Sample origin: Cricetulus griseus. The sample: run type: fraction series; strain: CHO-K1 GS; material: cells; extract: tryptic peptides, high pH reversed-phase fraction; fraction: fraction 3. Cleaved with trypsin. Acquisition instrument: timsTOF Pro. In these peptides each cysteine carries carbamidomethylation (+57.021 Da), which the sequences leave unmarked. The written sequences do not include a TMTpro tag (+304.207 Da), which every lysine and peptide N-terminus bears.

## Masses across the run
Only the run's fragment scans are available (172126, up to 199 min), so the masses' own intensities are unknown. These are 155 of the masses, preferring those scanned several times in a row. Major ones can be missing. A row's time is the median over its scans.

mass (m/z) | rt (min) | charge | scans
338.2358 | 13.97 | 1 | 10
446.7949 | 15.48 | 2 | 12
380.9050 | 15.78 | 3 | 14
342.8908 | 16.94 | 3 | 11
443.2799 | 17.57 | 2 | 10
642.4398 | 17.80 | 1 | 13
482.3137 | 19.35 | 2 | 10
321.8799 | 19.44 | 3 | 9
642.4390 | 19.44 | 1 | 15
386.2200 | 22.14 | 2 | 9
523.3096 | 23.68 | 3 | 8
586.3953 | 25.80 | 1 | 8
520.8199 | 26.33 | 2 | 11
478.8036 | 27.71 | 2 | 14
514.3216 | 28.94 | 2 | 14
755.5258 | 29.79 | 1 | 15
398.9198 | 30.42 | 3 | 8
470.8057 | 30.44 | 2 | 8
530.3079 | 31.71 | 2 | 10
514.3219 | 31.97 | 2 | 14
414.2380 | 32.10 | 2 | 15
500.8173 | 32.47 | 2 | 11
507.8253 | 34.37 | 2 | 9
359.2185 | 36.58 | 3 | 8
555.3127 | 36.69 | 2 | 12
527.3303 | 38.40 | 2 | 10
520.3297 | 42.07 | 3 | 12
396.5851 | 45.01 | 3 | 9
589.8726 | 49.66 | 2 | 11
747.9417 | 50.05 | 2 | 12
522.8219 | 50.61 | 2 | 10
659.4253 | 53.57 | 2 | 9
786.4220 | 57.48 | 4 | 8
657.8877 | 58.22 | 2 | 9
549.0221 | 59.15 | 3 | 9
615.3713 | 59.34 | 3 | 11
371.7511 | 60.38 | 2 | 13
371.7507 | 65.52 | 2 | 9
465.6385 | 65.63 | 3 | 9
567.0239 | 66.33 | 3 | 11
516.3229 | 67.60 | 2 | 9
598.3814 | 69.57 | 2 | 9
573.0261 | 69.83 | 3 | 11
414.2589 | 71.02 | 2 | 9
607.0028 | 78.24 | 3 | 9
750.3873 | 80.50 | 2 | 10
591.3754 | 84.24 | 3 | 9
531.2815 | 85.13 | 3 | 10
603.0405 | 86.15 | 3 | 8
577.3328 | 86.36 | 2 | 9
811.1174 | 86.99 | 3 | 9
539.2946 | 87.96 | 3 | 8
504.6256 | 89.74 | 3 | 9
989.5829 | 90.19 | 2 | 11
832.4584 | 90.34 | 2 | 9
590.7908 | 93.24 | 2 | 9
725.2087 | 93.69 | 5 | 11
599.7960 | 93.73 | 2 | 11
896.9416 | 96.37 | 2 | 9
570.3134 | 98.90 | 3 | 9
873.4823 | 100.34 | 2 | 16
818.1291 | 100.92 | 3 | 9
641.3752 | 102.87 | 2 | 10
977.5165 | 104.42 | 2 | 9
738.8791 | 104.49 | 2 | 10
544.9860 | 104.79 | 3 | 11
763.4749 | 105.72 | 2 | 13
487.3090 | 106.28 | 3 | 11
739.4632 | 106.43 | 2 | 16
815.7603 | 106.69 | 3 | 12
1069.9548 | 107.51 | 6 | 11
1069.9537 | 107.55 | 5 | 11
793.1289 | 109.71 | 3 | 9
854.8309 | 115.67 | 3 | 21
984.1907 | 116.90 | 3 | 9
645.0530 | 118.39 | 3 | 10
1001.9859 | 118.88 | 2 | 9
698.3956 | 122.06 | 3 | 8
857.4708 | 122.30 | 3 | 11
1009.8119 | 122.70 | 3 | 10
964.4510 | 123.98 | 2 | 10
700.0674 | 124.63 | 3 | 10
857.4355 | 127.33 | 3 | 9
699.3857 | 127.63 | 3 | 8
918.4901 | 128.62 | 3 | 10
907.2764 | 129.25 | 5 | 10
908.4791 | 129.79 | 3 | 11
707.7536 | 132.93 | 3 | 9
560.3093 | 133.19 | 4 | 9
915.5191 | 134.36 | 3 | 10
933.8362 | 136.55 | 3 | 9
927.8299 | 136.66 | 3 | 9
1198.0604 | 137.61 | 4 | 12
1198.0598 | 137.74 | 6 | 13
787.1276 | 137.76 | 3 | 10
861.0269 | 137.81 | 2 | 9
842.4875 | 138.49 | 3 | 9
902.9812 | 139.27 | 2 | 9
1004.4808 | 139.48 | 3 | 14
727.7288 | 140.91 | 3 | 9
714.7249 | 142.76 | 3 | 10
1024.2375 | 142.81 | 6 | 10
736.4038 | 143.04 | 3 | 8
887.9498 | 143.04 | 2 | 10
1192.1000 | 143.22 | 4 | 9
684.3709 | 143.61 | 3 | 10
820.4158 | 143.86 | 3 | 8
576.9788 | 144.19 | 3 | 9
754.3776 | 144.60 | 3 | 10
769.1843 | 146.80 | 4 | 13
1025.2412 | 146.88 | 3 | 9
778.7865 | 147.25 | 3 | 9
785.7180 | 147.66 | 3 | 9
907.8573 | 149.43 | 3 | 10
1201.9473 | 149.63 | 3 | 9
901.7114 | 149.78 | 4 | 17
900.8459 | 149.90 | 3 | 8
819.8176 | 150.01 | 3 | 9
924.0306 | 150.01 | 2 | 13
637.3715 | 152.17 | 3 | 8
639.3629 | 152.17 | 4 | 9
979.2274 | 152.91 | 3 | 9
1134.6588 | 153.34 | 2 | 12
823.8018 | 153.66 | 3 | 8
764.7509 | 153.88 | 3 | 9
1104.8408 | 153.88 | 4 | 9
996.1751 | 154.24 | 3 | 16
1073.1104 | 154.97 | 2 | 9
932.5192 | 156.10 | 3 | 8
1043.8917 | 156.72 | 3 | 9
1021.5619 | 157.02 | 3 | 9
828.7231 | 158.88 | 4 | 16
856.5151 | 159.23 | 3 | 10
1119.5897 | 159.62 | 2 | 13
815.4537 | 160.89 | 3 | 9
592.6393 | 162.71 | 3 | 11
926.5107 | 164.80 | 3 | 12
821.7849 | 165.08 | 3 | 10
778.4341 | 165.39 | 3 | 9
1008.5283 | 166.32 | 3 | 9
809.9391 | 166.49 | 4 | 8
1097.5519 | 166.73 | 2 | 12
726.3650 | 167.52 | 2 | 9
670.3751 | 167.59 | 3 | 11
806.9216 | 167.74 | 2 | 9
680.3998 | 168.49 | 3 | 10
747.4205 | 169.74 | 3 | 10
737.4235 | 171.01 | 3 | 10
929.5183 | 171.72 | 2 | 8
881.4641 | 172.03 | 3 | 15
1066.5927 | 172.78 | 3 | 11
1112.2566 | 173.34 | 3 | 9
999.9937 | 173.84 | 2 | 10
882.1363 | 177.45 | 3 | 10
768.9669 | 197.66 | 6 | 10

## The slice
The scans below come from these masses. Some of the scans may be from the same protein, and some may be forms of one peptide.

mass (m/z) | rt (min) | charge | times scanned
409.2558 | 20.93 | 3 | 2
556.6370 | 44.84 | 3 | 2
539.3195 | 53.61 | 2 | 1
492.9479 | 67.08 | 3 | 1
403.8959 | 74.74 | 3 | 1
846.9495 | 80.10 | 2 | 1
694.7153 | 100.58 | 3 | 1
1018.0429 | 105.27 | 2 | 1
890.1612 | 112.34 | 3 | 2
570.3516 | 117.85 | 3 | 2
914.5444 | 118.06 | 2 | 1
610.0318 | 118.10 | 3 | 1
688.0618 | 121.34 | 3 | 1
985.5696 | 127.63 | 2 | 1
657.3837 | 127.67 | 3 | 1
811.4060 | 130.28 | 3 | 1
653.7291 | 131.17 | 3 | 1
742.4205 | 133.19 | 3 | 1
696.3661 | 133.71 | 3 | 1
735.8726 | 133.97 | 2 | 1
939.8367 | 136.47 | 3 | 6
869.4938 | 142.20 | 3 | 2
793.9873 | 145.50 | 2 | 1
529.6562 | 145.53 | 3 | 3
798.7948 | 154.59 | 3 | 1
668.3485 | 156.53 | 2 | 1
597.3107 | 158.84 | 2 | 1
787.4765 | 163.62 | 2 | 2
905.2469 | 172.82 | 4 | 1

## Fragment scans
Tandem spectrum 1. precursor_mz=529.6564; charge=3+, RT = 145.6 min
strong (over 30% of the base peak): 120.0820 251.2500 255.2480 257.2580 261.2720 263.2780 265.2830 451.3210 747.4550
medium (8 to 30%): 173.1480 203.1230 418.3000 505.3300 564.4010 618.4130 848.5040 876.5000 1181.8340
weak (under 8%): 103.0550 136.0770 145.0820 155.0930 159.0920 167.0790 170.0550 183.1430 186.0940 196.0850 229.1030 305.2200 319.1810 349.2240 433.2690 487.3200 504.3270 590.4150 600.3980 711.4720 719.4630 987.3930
What each peak is: {"451.3210": "y(1)", "564.4010": "y(2)", "711.4720": "y(3)", "418.3000": "b(1)", "505.3300": "b(2)", "618.4130": "b(3)", "747.4550": "b(4)", "876.5000": "b(5)", "487.3200": "b(2)-H2O", "600.3980": "b(3)-H2O", "590.4150": "a(3)", "719.4630": "a(4)", "848.5040": "a(5)", "120.0820": "F immonium"}
Shortlist:
1. LSLEEFIK - 0.99

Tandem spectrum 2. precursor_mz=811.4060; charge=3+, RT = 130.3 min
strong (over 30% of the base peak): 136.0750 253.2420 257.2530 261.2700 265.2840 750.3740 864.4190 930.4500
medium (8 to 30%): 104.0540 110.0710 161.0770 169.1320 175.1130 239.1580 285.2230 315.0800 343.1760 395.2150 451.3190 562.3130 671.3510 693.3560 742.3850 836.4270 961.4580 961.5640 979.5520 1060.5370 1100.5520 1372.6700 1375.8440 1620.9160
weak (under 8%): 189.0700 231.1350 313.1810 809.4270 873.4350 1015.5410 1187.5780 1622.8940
What each peak is: {"671.3510": "y(5)", "742.3850": "y(6)", "873.4350": "y(7)", "930.4500": "y(8)", "1100.5520": "y(10)", "1187.5780": "y(11)", "1372.6700": "y(13)", "562.3130": "b(3)", "693.3560": "b(4)", "750.3740": "b(5)", "864.4190": "b(6)", "961.4580": "b(7)", "1060.5370": "b(8)", "836.4270": "a(6)", "104.0540": "M immonium", "136.0750": "Y immonium"}
Shortlist:
1. AADMGNPVGQSGLGMAYLYGR - 0.99

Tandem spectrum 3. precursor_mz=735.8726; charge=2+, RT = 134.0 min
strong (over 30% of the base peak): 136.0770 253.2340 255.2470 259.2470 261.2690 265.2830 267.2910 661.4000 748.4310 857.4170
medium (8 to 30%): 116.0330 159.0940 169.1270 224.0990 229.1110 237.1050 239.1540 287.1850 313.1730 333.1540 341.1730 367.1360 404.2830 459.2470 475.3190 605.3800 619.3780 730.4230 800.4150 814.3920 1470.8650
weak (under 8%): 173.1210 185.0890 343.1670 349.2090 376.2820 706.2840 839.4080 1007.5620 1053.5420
What each peak is: {"404.2830": "b(1)", "475.3190": "b(2)", "661.4000": "b(3)", "748.4310": "b(4)", "706.2840": "y(6)-NH3", "730.4230": "b(4)-H2O", "376.2820": "a(1)", "136.0770": "Y immonium", "159.0940": "W immonium"}
Shortlist:
1. VAWSPCGNYL - 0.55

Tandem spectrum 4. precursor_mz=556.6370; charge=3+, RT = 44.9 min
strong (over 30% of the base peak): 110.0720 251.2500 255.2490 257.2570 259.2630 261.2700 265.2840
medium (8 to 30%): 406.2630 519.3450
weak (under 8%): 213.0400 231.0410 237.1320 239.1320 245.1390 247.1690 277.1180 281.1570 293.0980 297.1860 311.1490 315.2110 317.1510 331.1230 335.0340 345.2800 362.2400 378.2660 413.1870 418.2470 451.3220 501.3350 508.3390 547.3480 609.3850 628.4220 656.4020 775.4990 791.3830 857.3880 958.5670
What each peak is: {"451.3220": "y(1)", "508.3390": "y(2)", "609.3850": "y(3)", "406.2630": "b(1)", "519.3450": "b(2)", "656.4020": "b(3)", "501.3350": "b(2)-H2O", "378.2660": "a(1)", "110.0720": "H immonium"}
Shortlist:
1. TLHNCETGK - 0.99

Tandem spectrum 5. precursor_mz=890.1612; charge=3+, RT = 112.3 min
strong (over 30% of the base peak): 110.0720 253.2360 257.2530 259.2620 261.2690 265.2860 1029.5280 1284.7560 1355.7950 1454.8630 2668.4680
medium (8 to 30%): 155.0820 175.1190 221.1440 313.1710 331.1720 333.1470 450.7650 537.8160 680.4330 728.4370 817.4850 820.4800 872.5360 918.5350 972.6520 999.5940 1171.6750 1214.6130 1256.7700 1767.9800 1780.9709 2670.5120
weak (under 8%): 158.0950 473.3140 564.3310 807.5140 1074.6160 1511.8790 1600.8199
What each peak is: {"175.1190": "y(1)", "1029.5280": "y(10)", "1214.6130": "y(12)", "680.4330": "b(3)", "817.4850": "b(4)", "918.5350": "b(5)", "1074.6160": "b(7)", "537.8160": "b(7)++", "1171.6750": "b(8)", "1284.7560": "b(9)", "1355.7950": "b(10)", "1454.8630": "b(11)", "1511.8790": "b(12)", "820.4800": "b(13)++", "158.0950": "y(1)-NH3", "450.7650": "b(5)-H2O++", "999.5940": "b(6)-H2O", "1256.7700": "a(9)", "2668.4680": "precursor", "155.0820": "int. GP", "110.0720": "H immonium"}
Shortlist:
1. YVIHTVGPIAVGQPSASQAAELR - 0.99

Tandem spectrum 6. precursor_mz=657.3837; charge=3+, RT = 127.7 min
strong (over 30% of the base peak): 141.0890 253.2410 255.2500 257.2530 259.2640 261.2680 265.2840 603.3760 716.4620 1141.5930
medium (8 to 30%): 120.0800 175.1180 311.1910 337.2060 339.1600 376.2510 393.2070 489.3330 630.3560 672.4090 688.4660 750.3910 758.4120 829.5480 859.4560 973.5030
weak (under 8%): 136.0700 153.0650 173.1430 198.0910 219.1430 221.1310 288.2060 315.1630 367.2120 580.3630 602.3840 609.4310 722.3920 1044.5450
What each peak is: {"175.1180": "y(1)", "288.2060": "y(2)", "630.3560": "y(5)", "758.4120": "y(6)", "859.4560": "y(7)", "973.5030": "y(8)", "1044.5450": "y(9)", "1141.5930": "y(10)", "376.2510": "b(1)", "489.3330": "b(2)", "603.3760": "b(3)", "716.4620": "b(4)", "829.5480": "b(5)", "688.4660": "a(4)"}
Shortlist:
1. AINLLPANTQINDIR - 0.99

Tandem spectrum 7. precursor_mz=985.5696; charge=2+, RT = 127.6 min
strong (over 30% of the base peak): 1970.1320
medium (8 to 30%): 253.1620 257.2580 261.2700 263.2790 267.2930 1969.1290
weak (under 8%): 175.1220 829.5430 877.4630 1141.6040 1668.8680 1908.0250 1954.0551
Same neutral mass as scan 6, at another charge and at about the same time. Recurring here: scan 6's b(5), y(1) and y(10).
What each peak is: {"175.1220": "y(1)", "1141.6040": "y(10)", "829.5430": "b(5)", "1970.1320": "precursor"}
Shortlist:
1. AINLLPANTQINDIR - 0.60

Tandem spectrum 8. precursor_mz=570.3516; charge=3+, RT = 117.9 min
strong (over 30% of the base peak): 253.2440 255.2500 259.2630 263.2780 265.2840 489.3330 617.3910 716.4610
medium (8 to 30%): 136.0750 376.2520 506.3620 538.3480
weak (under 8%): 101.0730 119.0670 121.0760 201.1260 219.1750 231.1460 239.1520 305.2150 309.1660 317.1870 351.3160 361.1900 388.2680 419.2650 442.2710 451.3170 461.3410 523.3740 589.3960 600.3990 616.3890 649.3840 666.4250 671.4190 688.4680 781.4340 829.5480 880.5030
What each peak is: {"451.3170": "y(1)", "538.3480": "y(2)", "781.4340": "y(4)", "880.5030": "y(5)", "376.2520": "b(1)", "489.3330": "b(2)", "617.3910": "b(3)", "716.4610": "b(4)", "829.5480": "b(5)", "649.3840": "y(3)-NH3", "461.3410": "a(2)", "589.3960": "a(3)", "688.4680": "a(4)", "305.2150": "tag ion"}
Shortlist:
1. ALQVLVDQSK - 0.99

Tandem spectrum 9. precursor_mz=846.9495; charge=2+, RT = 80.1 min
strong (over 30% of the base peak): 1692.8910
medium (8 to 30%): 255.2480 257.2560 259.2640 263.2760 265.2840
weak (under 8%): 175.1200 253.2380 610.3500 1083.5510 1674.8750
What each peak is: {"175.1200": "y(1)", "1083.5510": "y(10)", "610.3500": "b(3)", "1692.8910": "precursor"}
Shortlist:
1. ASFPQGPINSTNR - 0.60

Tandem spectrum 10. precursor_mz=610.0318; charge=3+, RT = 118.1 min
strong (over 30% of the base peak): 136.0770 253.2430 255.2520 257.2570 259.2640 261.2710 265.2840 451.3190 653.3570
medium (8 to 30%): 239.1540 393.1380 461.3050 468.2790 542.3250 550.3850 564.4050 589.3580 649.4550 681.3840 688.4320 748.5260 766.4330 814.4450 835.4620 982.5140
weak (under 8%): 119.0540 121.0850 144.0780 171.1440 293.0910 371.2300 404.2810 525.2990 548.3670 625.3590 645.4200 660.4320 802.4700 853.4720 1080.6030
What each peak is: {"451.3190": "y(1)", "564.4050": "y(2)", "748.5260": "y(4)", "461.3050": "b(2)", "589.3580": "b(3)", "688.4320": "b(4)", "802.4700": "b(5)", "136.0770": "Y immonium"}
Shortlist:
1. GVQVNYDLALK - 0.98

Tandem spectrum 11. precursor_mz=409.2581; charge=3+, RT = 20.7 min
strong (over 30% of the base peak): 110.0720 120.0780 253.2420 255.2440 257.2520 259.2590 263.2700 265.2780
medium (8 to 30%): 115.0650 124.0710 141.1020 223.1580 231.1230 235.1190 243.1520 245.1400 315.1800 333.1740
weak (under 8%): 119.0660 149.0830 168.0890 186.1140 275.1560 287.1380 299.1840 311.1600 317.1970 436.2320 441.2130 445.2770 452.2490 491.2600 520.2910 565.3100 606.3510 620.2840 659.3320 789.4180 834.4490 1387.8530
What each peak is: no assignments
Shortlist: none found

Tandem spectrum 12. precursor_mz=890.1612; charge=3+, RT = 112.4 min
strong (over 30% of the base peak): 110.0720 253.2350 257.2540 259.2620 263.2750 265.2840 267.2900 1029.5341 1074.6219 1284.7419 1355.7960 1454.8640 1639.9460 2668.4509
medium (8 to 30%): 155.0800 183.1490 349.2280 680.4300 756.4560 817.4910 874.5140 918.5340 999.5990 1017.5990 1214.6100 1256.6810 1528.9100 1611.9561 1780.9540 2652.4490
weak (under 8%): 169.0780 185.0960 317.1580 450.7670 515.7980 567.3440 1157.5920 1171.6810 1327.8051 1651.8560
The same precursor as scan 5 and at about the same time. Recurring here: scan 5's b(5), b(7), b(8), b(9), b(10), b(11), y(10) and y(12).
What each peak is: {"1029.5341": "y(10)", "1157.5920": "y(11)", "1214.6100": "y(12)", "1651.8560": "y(17)", "567.3440": "b(2)", "680.4300": "b(3)", "817.4910": "b(4)", "918.5340": "b(5)", "1017.5990": "b(6)", "1074.6219": "b(7)", "1171.6810": "b(8)", "1284.7419": "b(9)", "1355.7960": "b(10)", "1454.8640": "b(11)", "756.4560": "b(12)++", "1639.9460": "b(13)", "450.7670": "b(5)-H2O++", "999.5990": "b(6)-H2O", "1327.8051": "a(10)", "1611.9561": "a(13)", "2668.4509": "precursor", "155.0800": "int. GP", "110.0720": "H immonium"}
Shortlist:
1. YVIHTVGPIAVGQPSASQAAELR - 0.99

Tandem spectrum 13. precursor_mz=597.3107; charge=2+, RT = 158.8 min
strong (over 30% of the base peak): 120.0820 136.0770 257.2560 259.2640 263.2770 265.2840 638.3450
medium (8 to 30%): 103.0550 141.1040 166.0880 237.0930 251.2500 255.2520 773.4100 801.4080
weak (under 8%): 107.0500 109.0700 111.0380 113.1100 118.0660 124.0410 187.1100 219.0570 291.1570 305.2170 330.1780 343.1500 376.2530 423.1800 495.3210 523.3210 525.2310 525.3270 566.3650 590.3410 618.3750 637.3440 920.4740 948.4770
What each peak is: {"376.2530": "b(1)", "523.3210": "b(2)", "638.3450": "b(3)", "801.4080": "b(4)", "948.4770": "b(5)", "495.3210": "a(2)", "773.4100": "a(4)", "120.0820": "F immonium", "136.0770": "Y immonium"}
Shortlist:
1. AFDYFNL - 0.85

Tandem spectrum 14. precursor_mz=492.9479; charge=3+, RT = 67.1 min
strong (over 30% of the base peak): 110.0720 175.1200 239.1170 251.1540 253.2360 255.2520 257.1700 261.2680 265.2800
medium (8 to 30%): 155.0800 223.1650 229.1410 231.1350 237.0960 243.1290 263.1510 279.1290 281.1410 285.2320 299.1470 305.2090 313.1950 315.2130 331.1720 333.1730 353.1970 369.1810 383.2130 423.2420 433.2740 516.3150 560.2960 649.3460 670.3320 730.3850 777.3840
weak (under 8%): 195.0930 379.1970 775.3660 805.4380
What each peak is: {"175.1200": "y(1)", "775.3660": "y(7)", "433.2740": "b(1)"}
Shortlist:
1. QLRPGMDLSR - 0.90

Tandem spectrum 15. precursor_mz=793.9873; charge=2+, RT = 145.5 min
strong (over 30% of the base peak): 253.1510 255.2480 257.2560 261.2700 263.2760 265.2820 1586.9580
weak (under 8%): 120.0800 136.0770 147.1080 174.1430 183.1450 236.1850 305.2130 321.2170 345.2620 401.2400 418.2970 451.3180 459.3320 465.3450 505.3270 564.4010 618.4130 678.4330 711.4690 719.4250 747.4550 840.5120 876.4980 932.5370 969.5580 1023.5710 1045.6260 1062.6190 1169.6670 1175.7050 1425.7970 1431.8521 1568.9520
Same neutral mass as scan 1, at another charge and at about the same time. Shared peaks include scan 1's b(1), b(2), b(3), b(4), b(5), y(1), y(2) and y(3).
What each peak is: {"451.3180": "y(1)", "564.4010": "y(2)", "711.4690": "y(3)", "840.5120": "y(4)", "969.5580": "y(5)", "1169.6670": "y(7)", "418.2970": "b(1)", "505.3270": "b(2)", "618.4130": "b(3)", "747.4550": "b(4)", "876.4980": "b(5)", "1023.5710": "b(6)", "1586.9580": "precursor", "120.0800": "F immonium", "305.2130": "tag ion"}
Shortlist:
1. LSLEEFIK - 0.90

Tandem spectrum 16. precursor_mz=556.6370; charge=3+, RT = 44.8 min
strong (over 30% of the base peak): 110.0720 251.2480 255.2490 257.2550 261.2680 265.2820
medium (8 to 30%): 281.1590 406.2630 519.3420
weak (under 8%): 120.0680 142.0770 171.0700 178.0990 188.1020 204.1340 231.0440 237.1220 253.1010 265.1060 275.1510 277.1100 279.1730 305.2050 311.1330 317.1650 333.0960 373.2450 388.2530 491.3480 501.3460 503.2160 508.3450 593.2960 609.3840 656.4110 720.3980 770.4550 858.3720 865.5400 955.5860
The same precursor as scan 4 and at about the same time. The peaks in common include that scan's b(1), b(2), b(3), y(2) and y(3).
What each peak is: {"508.3450": "y(2)", "609.3840": "y(3)", "406.2630": "b(1)", "519.3420": "b(2)", "656.4110": "b(3)", "770.4550": "b(4)", "491.3480": "a(2)", "110.0720": "H immonium"}
Shortlist:
1. TLHNCETGK - 0.99

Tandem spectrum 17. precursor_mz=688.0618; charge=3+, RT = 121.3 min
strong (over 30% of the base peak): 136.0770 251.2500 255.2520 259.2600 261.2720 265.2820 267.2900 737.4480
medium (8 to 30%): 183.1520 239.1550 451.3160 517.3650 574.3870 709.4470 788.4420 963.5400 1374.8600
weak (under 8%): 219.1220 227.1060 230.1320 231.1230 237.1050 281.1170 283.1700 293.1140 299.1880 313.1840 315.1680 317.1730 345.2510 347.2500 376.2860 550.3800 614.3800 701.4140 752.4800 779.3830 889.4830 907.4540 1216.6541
What each peak is: {"451.3160": "y(1)", "614.3800": "y(2)", "701.4140": "y(3)", "788.4420": "y(4)", "889.4830": "y(5)", "517.3650": "b(2)", "574.3870": "b(3)", "737.4480": "b(4)", "963.5400": "b(6)", "376.2860": "a(1)", "136.0770": "Y immonium"}
Shortlist:
1. VIGYPEPLTSSYK - 0.99

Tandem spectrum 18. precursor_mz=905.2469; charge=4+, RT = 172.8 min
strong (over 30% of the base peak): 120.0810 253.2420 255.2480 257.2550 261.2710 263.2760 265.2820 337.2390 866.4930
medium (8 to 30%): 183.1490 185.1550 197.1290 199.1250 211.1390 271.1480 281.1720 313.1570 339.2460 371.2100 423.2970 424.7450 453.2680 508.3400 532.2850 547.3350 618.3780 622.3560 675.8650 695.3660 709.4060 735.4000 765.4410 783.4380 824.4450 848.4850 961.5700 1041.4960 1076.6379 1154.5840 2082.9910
What each peak is: {"508.3400": "y(2)", "709.4060": "y(4)", "824.4450": "y(5)", "1041.4960": "y(7)", "1154.5840": "y(8)", "547.3350": "b(2)", "618.3780": "b(3)", "765.4410": "b(4)", "866.4930": "b(5)", "1076.6379": "b(7)", "848.4850": "b(5)-H2O", "423.2970": "int. PVIL", "453.2680": "int. PLLE", "120.0810": "F immonium"}
Shortlist:
1. IEAFTPLLEPAQEPVILLGQIGCDSNGK - 0.90

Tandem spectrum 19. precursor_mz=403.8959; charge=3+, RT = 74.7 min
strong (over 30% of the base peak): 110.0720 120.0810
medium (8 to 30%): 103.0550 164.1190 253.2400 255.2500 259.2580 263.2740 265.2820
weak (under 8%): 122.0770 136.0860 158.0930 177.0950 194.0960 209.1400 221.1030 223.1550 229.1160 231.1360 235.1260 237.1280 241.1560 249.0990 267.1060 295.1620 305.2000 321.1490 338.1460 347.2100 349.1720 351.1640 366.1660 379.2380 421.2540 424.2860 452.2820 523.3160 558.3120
What each peak is: {"421.2540": "y(3)", "558.3120": "y(4)", "452.2820": "b(1)", "523.3160": "b(2)", "158.0930": "y(1)-NH3", "424.2860": "a(1)", "338.1460": "int. AEH", "110.0720": "H immonium", "120.0810": "F immonium"}
Shortlist:
1. FAEHVFR - 0.95

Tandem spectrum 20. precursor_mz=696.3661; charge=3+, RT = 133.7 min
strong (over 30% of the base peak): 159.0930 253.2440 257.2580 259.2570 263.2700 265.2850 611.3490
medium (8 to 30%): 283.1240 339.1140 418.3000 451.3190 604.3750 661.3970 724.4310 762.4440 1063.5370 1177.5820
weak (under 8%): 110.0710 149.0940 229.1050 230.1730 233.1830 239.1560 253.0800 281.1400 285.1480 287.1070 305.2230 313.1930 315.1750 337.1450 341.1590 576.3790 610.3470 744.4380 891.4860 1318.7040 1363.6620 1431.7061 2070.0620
What each peak is: {"451.3190": "y(1)", "611.3490": "y(2)", "724.4310": "y(3)", "418.3000": "b(1)", "604.3750": "b(2)", "661.3970": "b(3)", "762.4440": "b(4)", "891.4860": "b(5)", "1063.5370": "b(7)", "1177.5820": "b(8)", "1363.6620": "b(9)", "744.4380": "b(4)-H2O", "576.3790": "a(2)", "159.0930": "W immonium"}
Shortlist:
1. IWGTEGDNWICK - 0.99

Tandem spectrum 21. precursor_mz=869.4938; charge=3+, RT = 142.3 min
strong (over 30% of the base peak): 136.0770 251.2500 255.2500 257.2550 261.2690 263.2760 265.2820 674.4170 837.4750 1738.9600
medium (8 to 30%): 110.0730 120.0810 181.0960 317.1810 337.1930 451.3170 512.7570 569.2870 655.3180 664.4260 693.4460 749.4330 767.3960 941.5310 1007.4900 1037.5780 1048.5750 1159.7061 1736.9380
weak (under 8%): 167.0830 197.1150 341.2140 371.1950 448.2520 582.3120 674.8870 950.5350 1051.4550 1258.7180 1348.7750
What each peak is: {"451.3170": "y(1)", "693.4460": "y(3)", "950.5350": "y(6)", "1037.5780": "y(7)", "1348.7750": "y(10)", "674.8870": "y(10)++", "674.4170": "b(3)", "837.4750": "b(4)", "1048.5750": "b(6)", "1258.7180": "b(8)", "136.0770": "Y immonium"}
Shortlist:
1. QLQYPNPLPTLSGAELEK - 0.90

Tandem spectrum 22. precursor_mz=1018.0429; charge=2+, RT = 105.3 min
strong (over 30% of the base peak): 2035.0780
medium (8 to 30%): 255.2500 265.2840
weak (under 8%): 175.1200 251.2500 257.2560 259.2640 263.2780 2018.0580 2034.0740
What each peak is: {"175.1200": "y(1)", "2035.0780": "precursor"}
Shortlist:
1. INPDGSQSVVEVPYAR - 0.60

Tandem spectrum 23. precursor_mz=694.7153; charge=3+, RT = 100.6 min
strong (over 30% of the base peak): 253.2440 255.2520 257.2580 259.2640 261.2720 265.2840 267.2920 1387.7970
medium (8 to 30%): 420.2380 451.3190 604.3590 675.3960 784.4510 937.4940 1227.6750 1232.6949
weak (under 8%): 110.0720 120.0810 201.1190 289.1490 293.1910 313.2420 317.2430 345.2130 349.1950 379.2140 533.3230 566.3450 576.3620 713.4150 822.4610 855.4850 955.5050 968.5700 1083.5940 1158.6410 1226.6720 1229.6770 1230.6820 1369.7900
What each peak is: {"451.3190": "y(1)", "110.0720": "H immonium"}
Shortlist:
1. VQMQMAELATSHK - 0.60
Probable second peptide in the scan: DLAAFDK, 2+, precursor 694.41. Ions: b(2) 533.3230, y(2) 566.3450, b(3) 604.3590, b(4) 675.3960, y(3) 713.4150, y(4) 784.4510, y(5) 855.4850, b(6) 937.4940, y(6) 968.5700

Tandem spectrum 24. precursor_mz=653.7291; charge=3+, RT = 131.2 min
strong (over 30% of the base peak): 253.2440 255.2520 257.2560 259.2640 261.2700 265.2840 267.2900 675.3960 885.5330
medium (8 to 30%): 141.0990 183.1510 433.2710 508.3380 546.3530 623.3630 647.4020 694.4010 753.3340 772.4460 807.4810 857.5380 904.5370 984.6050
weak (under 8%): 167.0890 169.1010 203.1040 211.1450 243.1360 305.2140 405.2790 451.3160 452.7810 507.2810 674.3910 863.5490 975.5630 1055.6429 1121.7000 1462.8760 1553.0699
What each peak is: {"451.3160": "y(1)", "508.3380": "y(2)", "623.3630": "y(3)", "694.4010": "y(4)", "807.4810": "y(5)", "904.5370": "y(6)", "975.5630": "y(7)", "433.2710": "b(1)", "546.3530": "b(2)", "675.3960": "b(3)", "772.4460": "b(4)", "885.5330": "b(5)", "984.6050": "b(6)", "1055.6429": "b(7)", "405.2790": "a(1)", "647.4020": "a(3)", "857.5380": "a(5)", "305.2140": "tag ion"}
Shortlist:
1. QLEPLVAPLADGK - 0.99

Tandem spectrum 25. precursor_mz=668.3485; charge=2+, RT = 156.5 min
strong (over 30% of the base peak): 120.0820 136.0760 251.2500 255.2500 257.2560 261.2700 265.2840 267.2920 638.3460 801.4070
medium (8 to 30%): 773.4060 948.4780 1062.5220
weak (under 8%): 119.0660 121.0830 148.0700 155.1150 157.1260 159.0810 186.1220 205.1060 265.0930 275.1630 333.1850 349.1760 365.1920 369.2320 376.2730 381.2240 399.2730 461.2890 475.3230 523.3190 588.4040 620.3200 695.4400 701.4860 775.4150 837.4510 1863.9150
Compared with scan 13, this peptide measures about 142.08 Da heavier. Recurring here: that scan's b(2), b(3), b(4) and b(5).
What each peak is: {"523.3190": "b(2)", "638.3460": "b(3)", "801.4070": "b(4)", "948.4780": "b(5)", "1062.5220": "b(6)", "120.0820": "F immonium", "136.0760": "Y immonium"}
Shortlist:
1. AFDYFNLAA - 0.95

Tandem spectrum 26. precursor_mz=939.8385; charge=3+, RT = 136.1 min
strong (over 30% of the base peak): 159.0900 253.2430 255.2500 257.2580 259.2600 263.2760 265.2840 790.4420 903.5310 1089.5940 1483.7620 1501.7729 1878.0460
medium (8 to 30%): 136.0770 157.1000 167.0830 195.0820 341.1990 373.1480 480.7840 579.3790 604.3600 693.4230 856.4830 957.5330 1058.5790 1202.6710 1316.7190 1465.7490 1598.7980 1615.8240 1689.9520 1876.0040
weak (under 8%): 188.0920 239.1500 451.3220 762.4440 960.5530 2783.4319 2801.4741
What each peak is: no assignments
Shortlist: no reliable match

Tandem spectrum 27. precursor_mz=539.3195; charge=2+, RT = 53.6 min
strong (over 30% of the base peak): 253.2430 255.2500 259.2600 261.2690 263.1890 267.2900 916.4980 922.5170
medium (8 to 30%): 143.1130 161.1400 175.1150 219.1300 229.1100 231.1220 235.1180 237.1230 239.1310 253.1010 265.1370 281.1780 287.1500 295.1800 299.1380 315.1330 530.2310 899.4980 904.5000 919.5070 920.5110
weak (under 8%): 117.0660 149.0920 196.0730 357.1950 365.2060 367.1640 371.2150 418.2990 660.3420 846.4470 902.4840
What each peak is: {"660.3420": "y(6)", "418.2990": "b(1)", "530.2310": "y(5)-NH3"}
Shortlist:
1. ILNGSNR - 0.60

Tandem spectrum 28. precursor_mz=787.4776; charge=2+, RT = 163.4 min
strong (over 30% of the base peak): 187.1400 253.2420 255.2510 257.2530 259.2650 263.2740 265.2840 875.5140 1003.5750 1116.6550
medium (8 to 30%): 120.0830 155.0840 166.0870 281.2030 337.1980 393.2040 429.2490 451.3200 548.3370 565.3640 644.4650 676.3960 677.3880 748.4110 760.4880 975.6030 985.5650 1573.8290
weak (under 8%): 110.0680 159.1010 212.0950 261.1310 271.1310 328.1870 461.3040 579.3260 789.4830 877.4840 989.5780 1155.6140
What each peak is: no assignments
Shortlist: no reliable match

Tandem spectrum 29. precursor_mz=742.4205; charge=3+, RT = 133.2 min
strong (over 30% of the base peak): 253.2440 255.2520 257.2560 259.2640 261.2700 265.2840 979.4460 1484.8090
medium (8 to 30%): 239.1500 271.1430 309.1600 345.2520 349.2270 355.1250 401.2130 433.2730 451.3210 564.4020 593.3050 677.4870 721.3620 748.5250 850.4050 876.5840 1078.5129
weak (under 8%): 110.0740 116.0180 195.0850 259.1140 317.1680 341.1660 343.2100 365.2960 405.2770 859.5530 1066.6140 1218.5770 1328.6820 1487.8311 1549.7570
What each peak is: {"451.3210": "y(1)", "564.4020": "y(2)", "677.4870": "y(3)", "748.5250": "y(4)", "876.5840": "y(5)", "433.2730": "b(1)", "593.3050": "b(2)", "721.3620": "b(3)", "850.4050": "b(4)", "979.4460": "b(5)", "1078.5129": "b(6)", "859.5530": "y(5)-NH3", "1218.5770": "b(8)-H2O", "405.2770": "a(1)"}
Shortlist:
1. QCQEEVASLQAILK - 0.99

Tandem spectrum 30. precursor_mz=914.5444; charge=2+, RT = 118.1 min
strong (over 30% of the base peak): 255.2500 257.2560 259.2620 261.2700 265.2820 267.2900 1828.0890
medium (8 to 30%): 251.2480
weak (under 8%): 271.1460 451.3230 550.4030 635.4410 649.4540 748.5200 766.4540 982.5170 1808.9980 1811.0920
What each peak is: {"451.3230": "y(1)", "635.4410": "y(3)", "748.5200": "y(4)", "1828.0890": "precursor"}
Shortlist:
1. GVQVNYDLALK - 0.90

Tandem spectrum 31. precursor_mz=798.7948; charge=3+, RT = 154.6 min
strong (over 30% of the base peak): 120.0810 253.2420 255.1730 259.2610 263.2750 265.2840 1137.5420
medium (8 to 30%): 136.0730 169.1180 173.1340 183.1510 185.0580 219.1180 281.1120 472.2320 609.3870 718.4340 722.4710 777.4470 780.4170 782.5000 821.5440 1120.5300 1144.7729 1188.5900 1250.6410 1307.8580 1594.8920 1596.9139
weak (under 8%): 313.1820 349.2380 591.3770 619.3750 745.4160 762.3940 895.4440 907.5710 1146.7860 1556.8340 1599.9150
What each peak is: {"609.3870": "y(3)", "722.4710": "y(4)", "821.5440": "y(5)", "1144.7729": "y(8)", "780.4170": "b(4)", "895.4440": "b(5)", "1137.5420": "b(7)", "1250.6410": "b(8)", "591.3770": "y(3)-H2O", "1120.5300": "b(7)-NH3", "1556.8340": "b(11)-NH3", "120.0810": "F immonium"}
Shortlist:
1. EQFADNQIPLLVIGTK - 0.90

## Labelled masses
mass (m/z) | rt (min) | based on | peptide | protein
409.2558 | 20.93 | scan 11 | no label | -
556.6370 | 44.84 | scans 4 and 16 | TLHNCETGK | Macrod1
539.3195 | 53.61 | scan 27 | ILNGSNR (uncertain) | Sel1l, if the peptide is right
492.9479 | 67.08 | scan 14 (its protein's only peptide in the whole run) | QLRPGMDLSR | Osbpl5 (rests on one peptide)
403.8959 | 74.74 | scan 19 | FAEHVFR | Hpcal1
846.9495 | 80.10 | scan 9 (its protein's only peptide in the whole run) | ASFPQGPINSTNR (uncertain) | Lypla1, if the peptide is right (rests on one peptide)
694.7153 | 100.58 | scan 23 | VQMQMAELATSHK (uncertain) | Rab GTPase-binding effector protein 2 (G3I7M6), if the peptide is right
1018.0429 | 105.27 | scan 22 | INPDGSQSVVEVPYAR (uncertain) | Cnpy2, if the peptide is right
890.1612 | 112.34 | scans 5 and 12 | YVIHTVGPIAVGQPSASQAAELR | Macrod1
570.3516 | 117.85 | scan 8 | ALQVLVDQSK | Vps39
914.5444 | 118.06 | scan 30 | GVQVNYDLALK | Sel1l
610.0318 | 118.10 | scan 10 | GVQVNYDLALK | Sel1l
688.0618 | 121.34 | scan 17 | VIGYPEPLTSSYK | Pola2
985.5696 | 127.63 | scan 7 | AINLLPANTQINDIR (uncertain) | Vps39, if the peptide is right
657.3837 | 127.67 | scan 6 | AINLLPANTQINDIR | Vps39
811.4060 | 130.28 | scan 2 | AADMGNPVGQSGLGMAYLYGR | Sel1l
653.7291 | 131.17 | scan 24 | QLEPLVAPLADGK | Vps39
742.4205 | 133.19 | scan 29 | QCQEEVASLQAILK | Rab GTPase-binding effector protein 2 (G3I7M6)
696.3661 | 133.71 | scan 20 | IWGTEGDNWICK | Ciao1
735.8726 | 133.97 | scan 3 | VAWSPCGNYL (uncertain) | Ciao1, if the peptide is right
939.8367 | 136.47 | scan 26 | no label | -
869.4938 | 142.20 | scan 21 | QLQYPNPLPTLSGAELEK | Vps39
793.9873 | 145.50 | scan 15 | LSLEEFIK | Hpcal1
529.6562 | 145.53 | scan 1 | LSLEEFIK | Hpcal1
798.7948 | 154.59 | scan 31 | EQFADNQIPLLVIGTK | Rabl3
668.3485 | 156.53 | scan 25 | AFDYFNLAA | Sel1l
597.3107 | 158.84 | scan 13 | AFDYFNL | Sel1l
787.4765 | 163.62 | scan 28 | no label | -
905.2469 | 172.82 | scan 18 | IEAFTPLLEPAQEPVILLGQIGCDSNGK | Pola2

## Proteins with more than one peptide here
- Scans 1, 15 and 19: 2 peptides of Hippocalcin-like protein 1 (Hpcal1, G3I2K6). These scans cover residues 64-70 and 164-171 of its 193 residues.
- Scans 2, 10, 13, 25 and 30: 4 peptides of Protein sel-1 homolog 1 (Sel1l, G3HA80). These scans cover residues 397-405 and 441-472 of its 794 residues. Scan 27 may belong here too.
- Scans 4, 5, 12 and 16: 2 peptides of ADP-ribose glycohydrolase MACROD1 isoform X3 (Macrod1, A0A9J7JJY7). These scans cover residues 199-207 and 220-242 of its 334 residues.
- Scans 6, 8, 21 and 24: 4 peptides of Vam6/Vps39-like protein isoform X3 (Vps39, A0A9J7JSB3). These scans cover residues 230-242, 419-436, 543-552 and 812-826 of its 911 residues. Scan 7 may belong here too.
- Scans 17 and 18: 2 peptides of DNA polymerase alpha subunit B (Pola2, G3IIW2). These scans cover residues 195-207 and 237-264 of its 600 residues.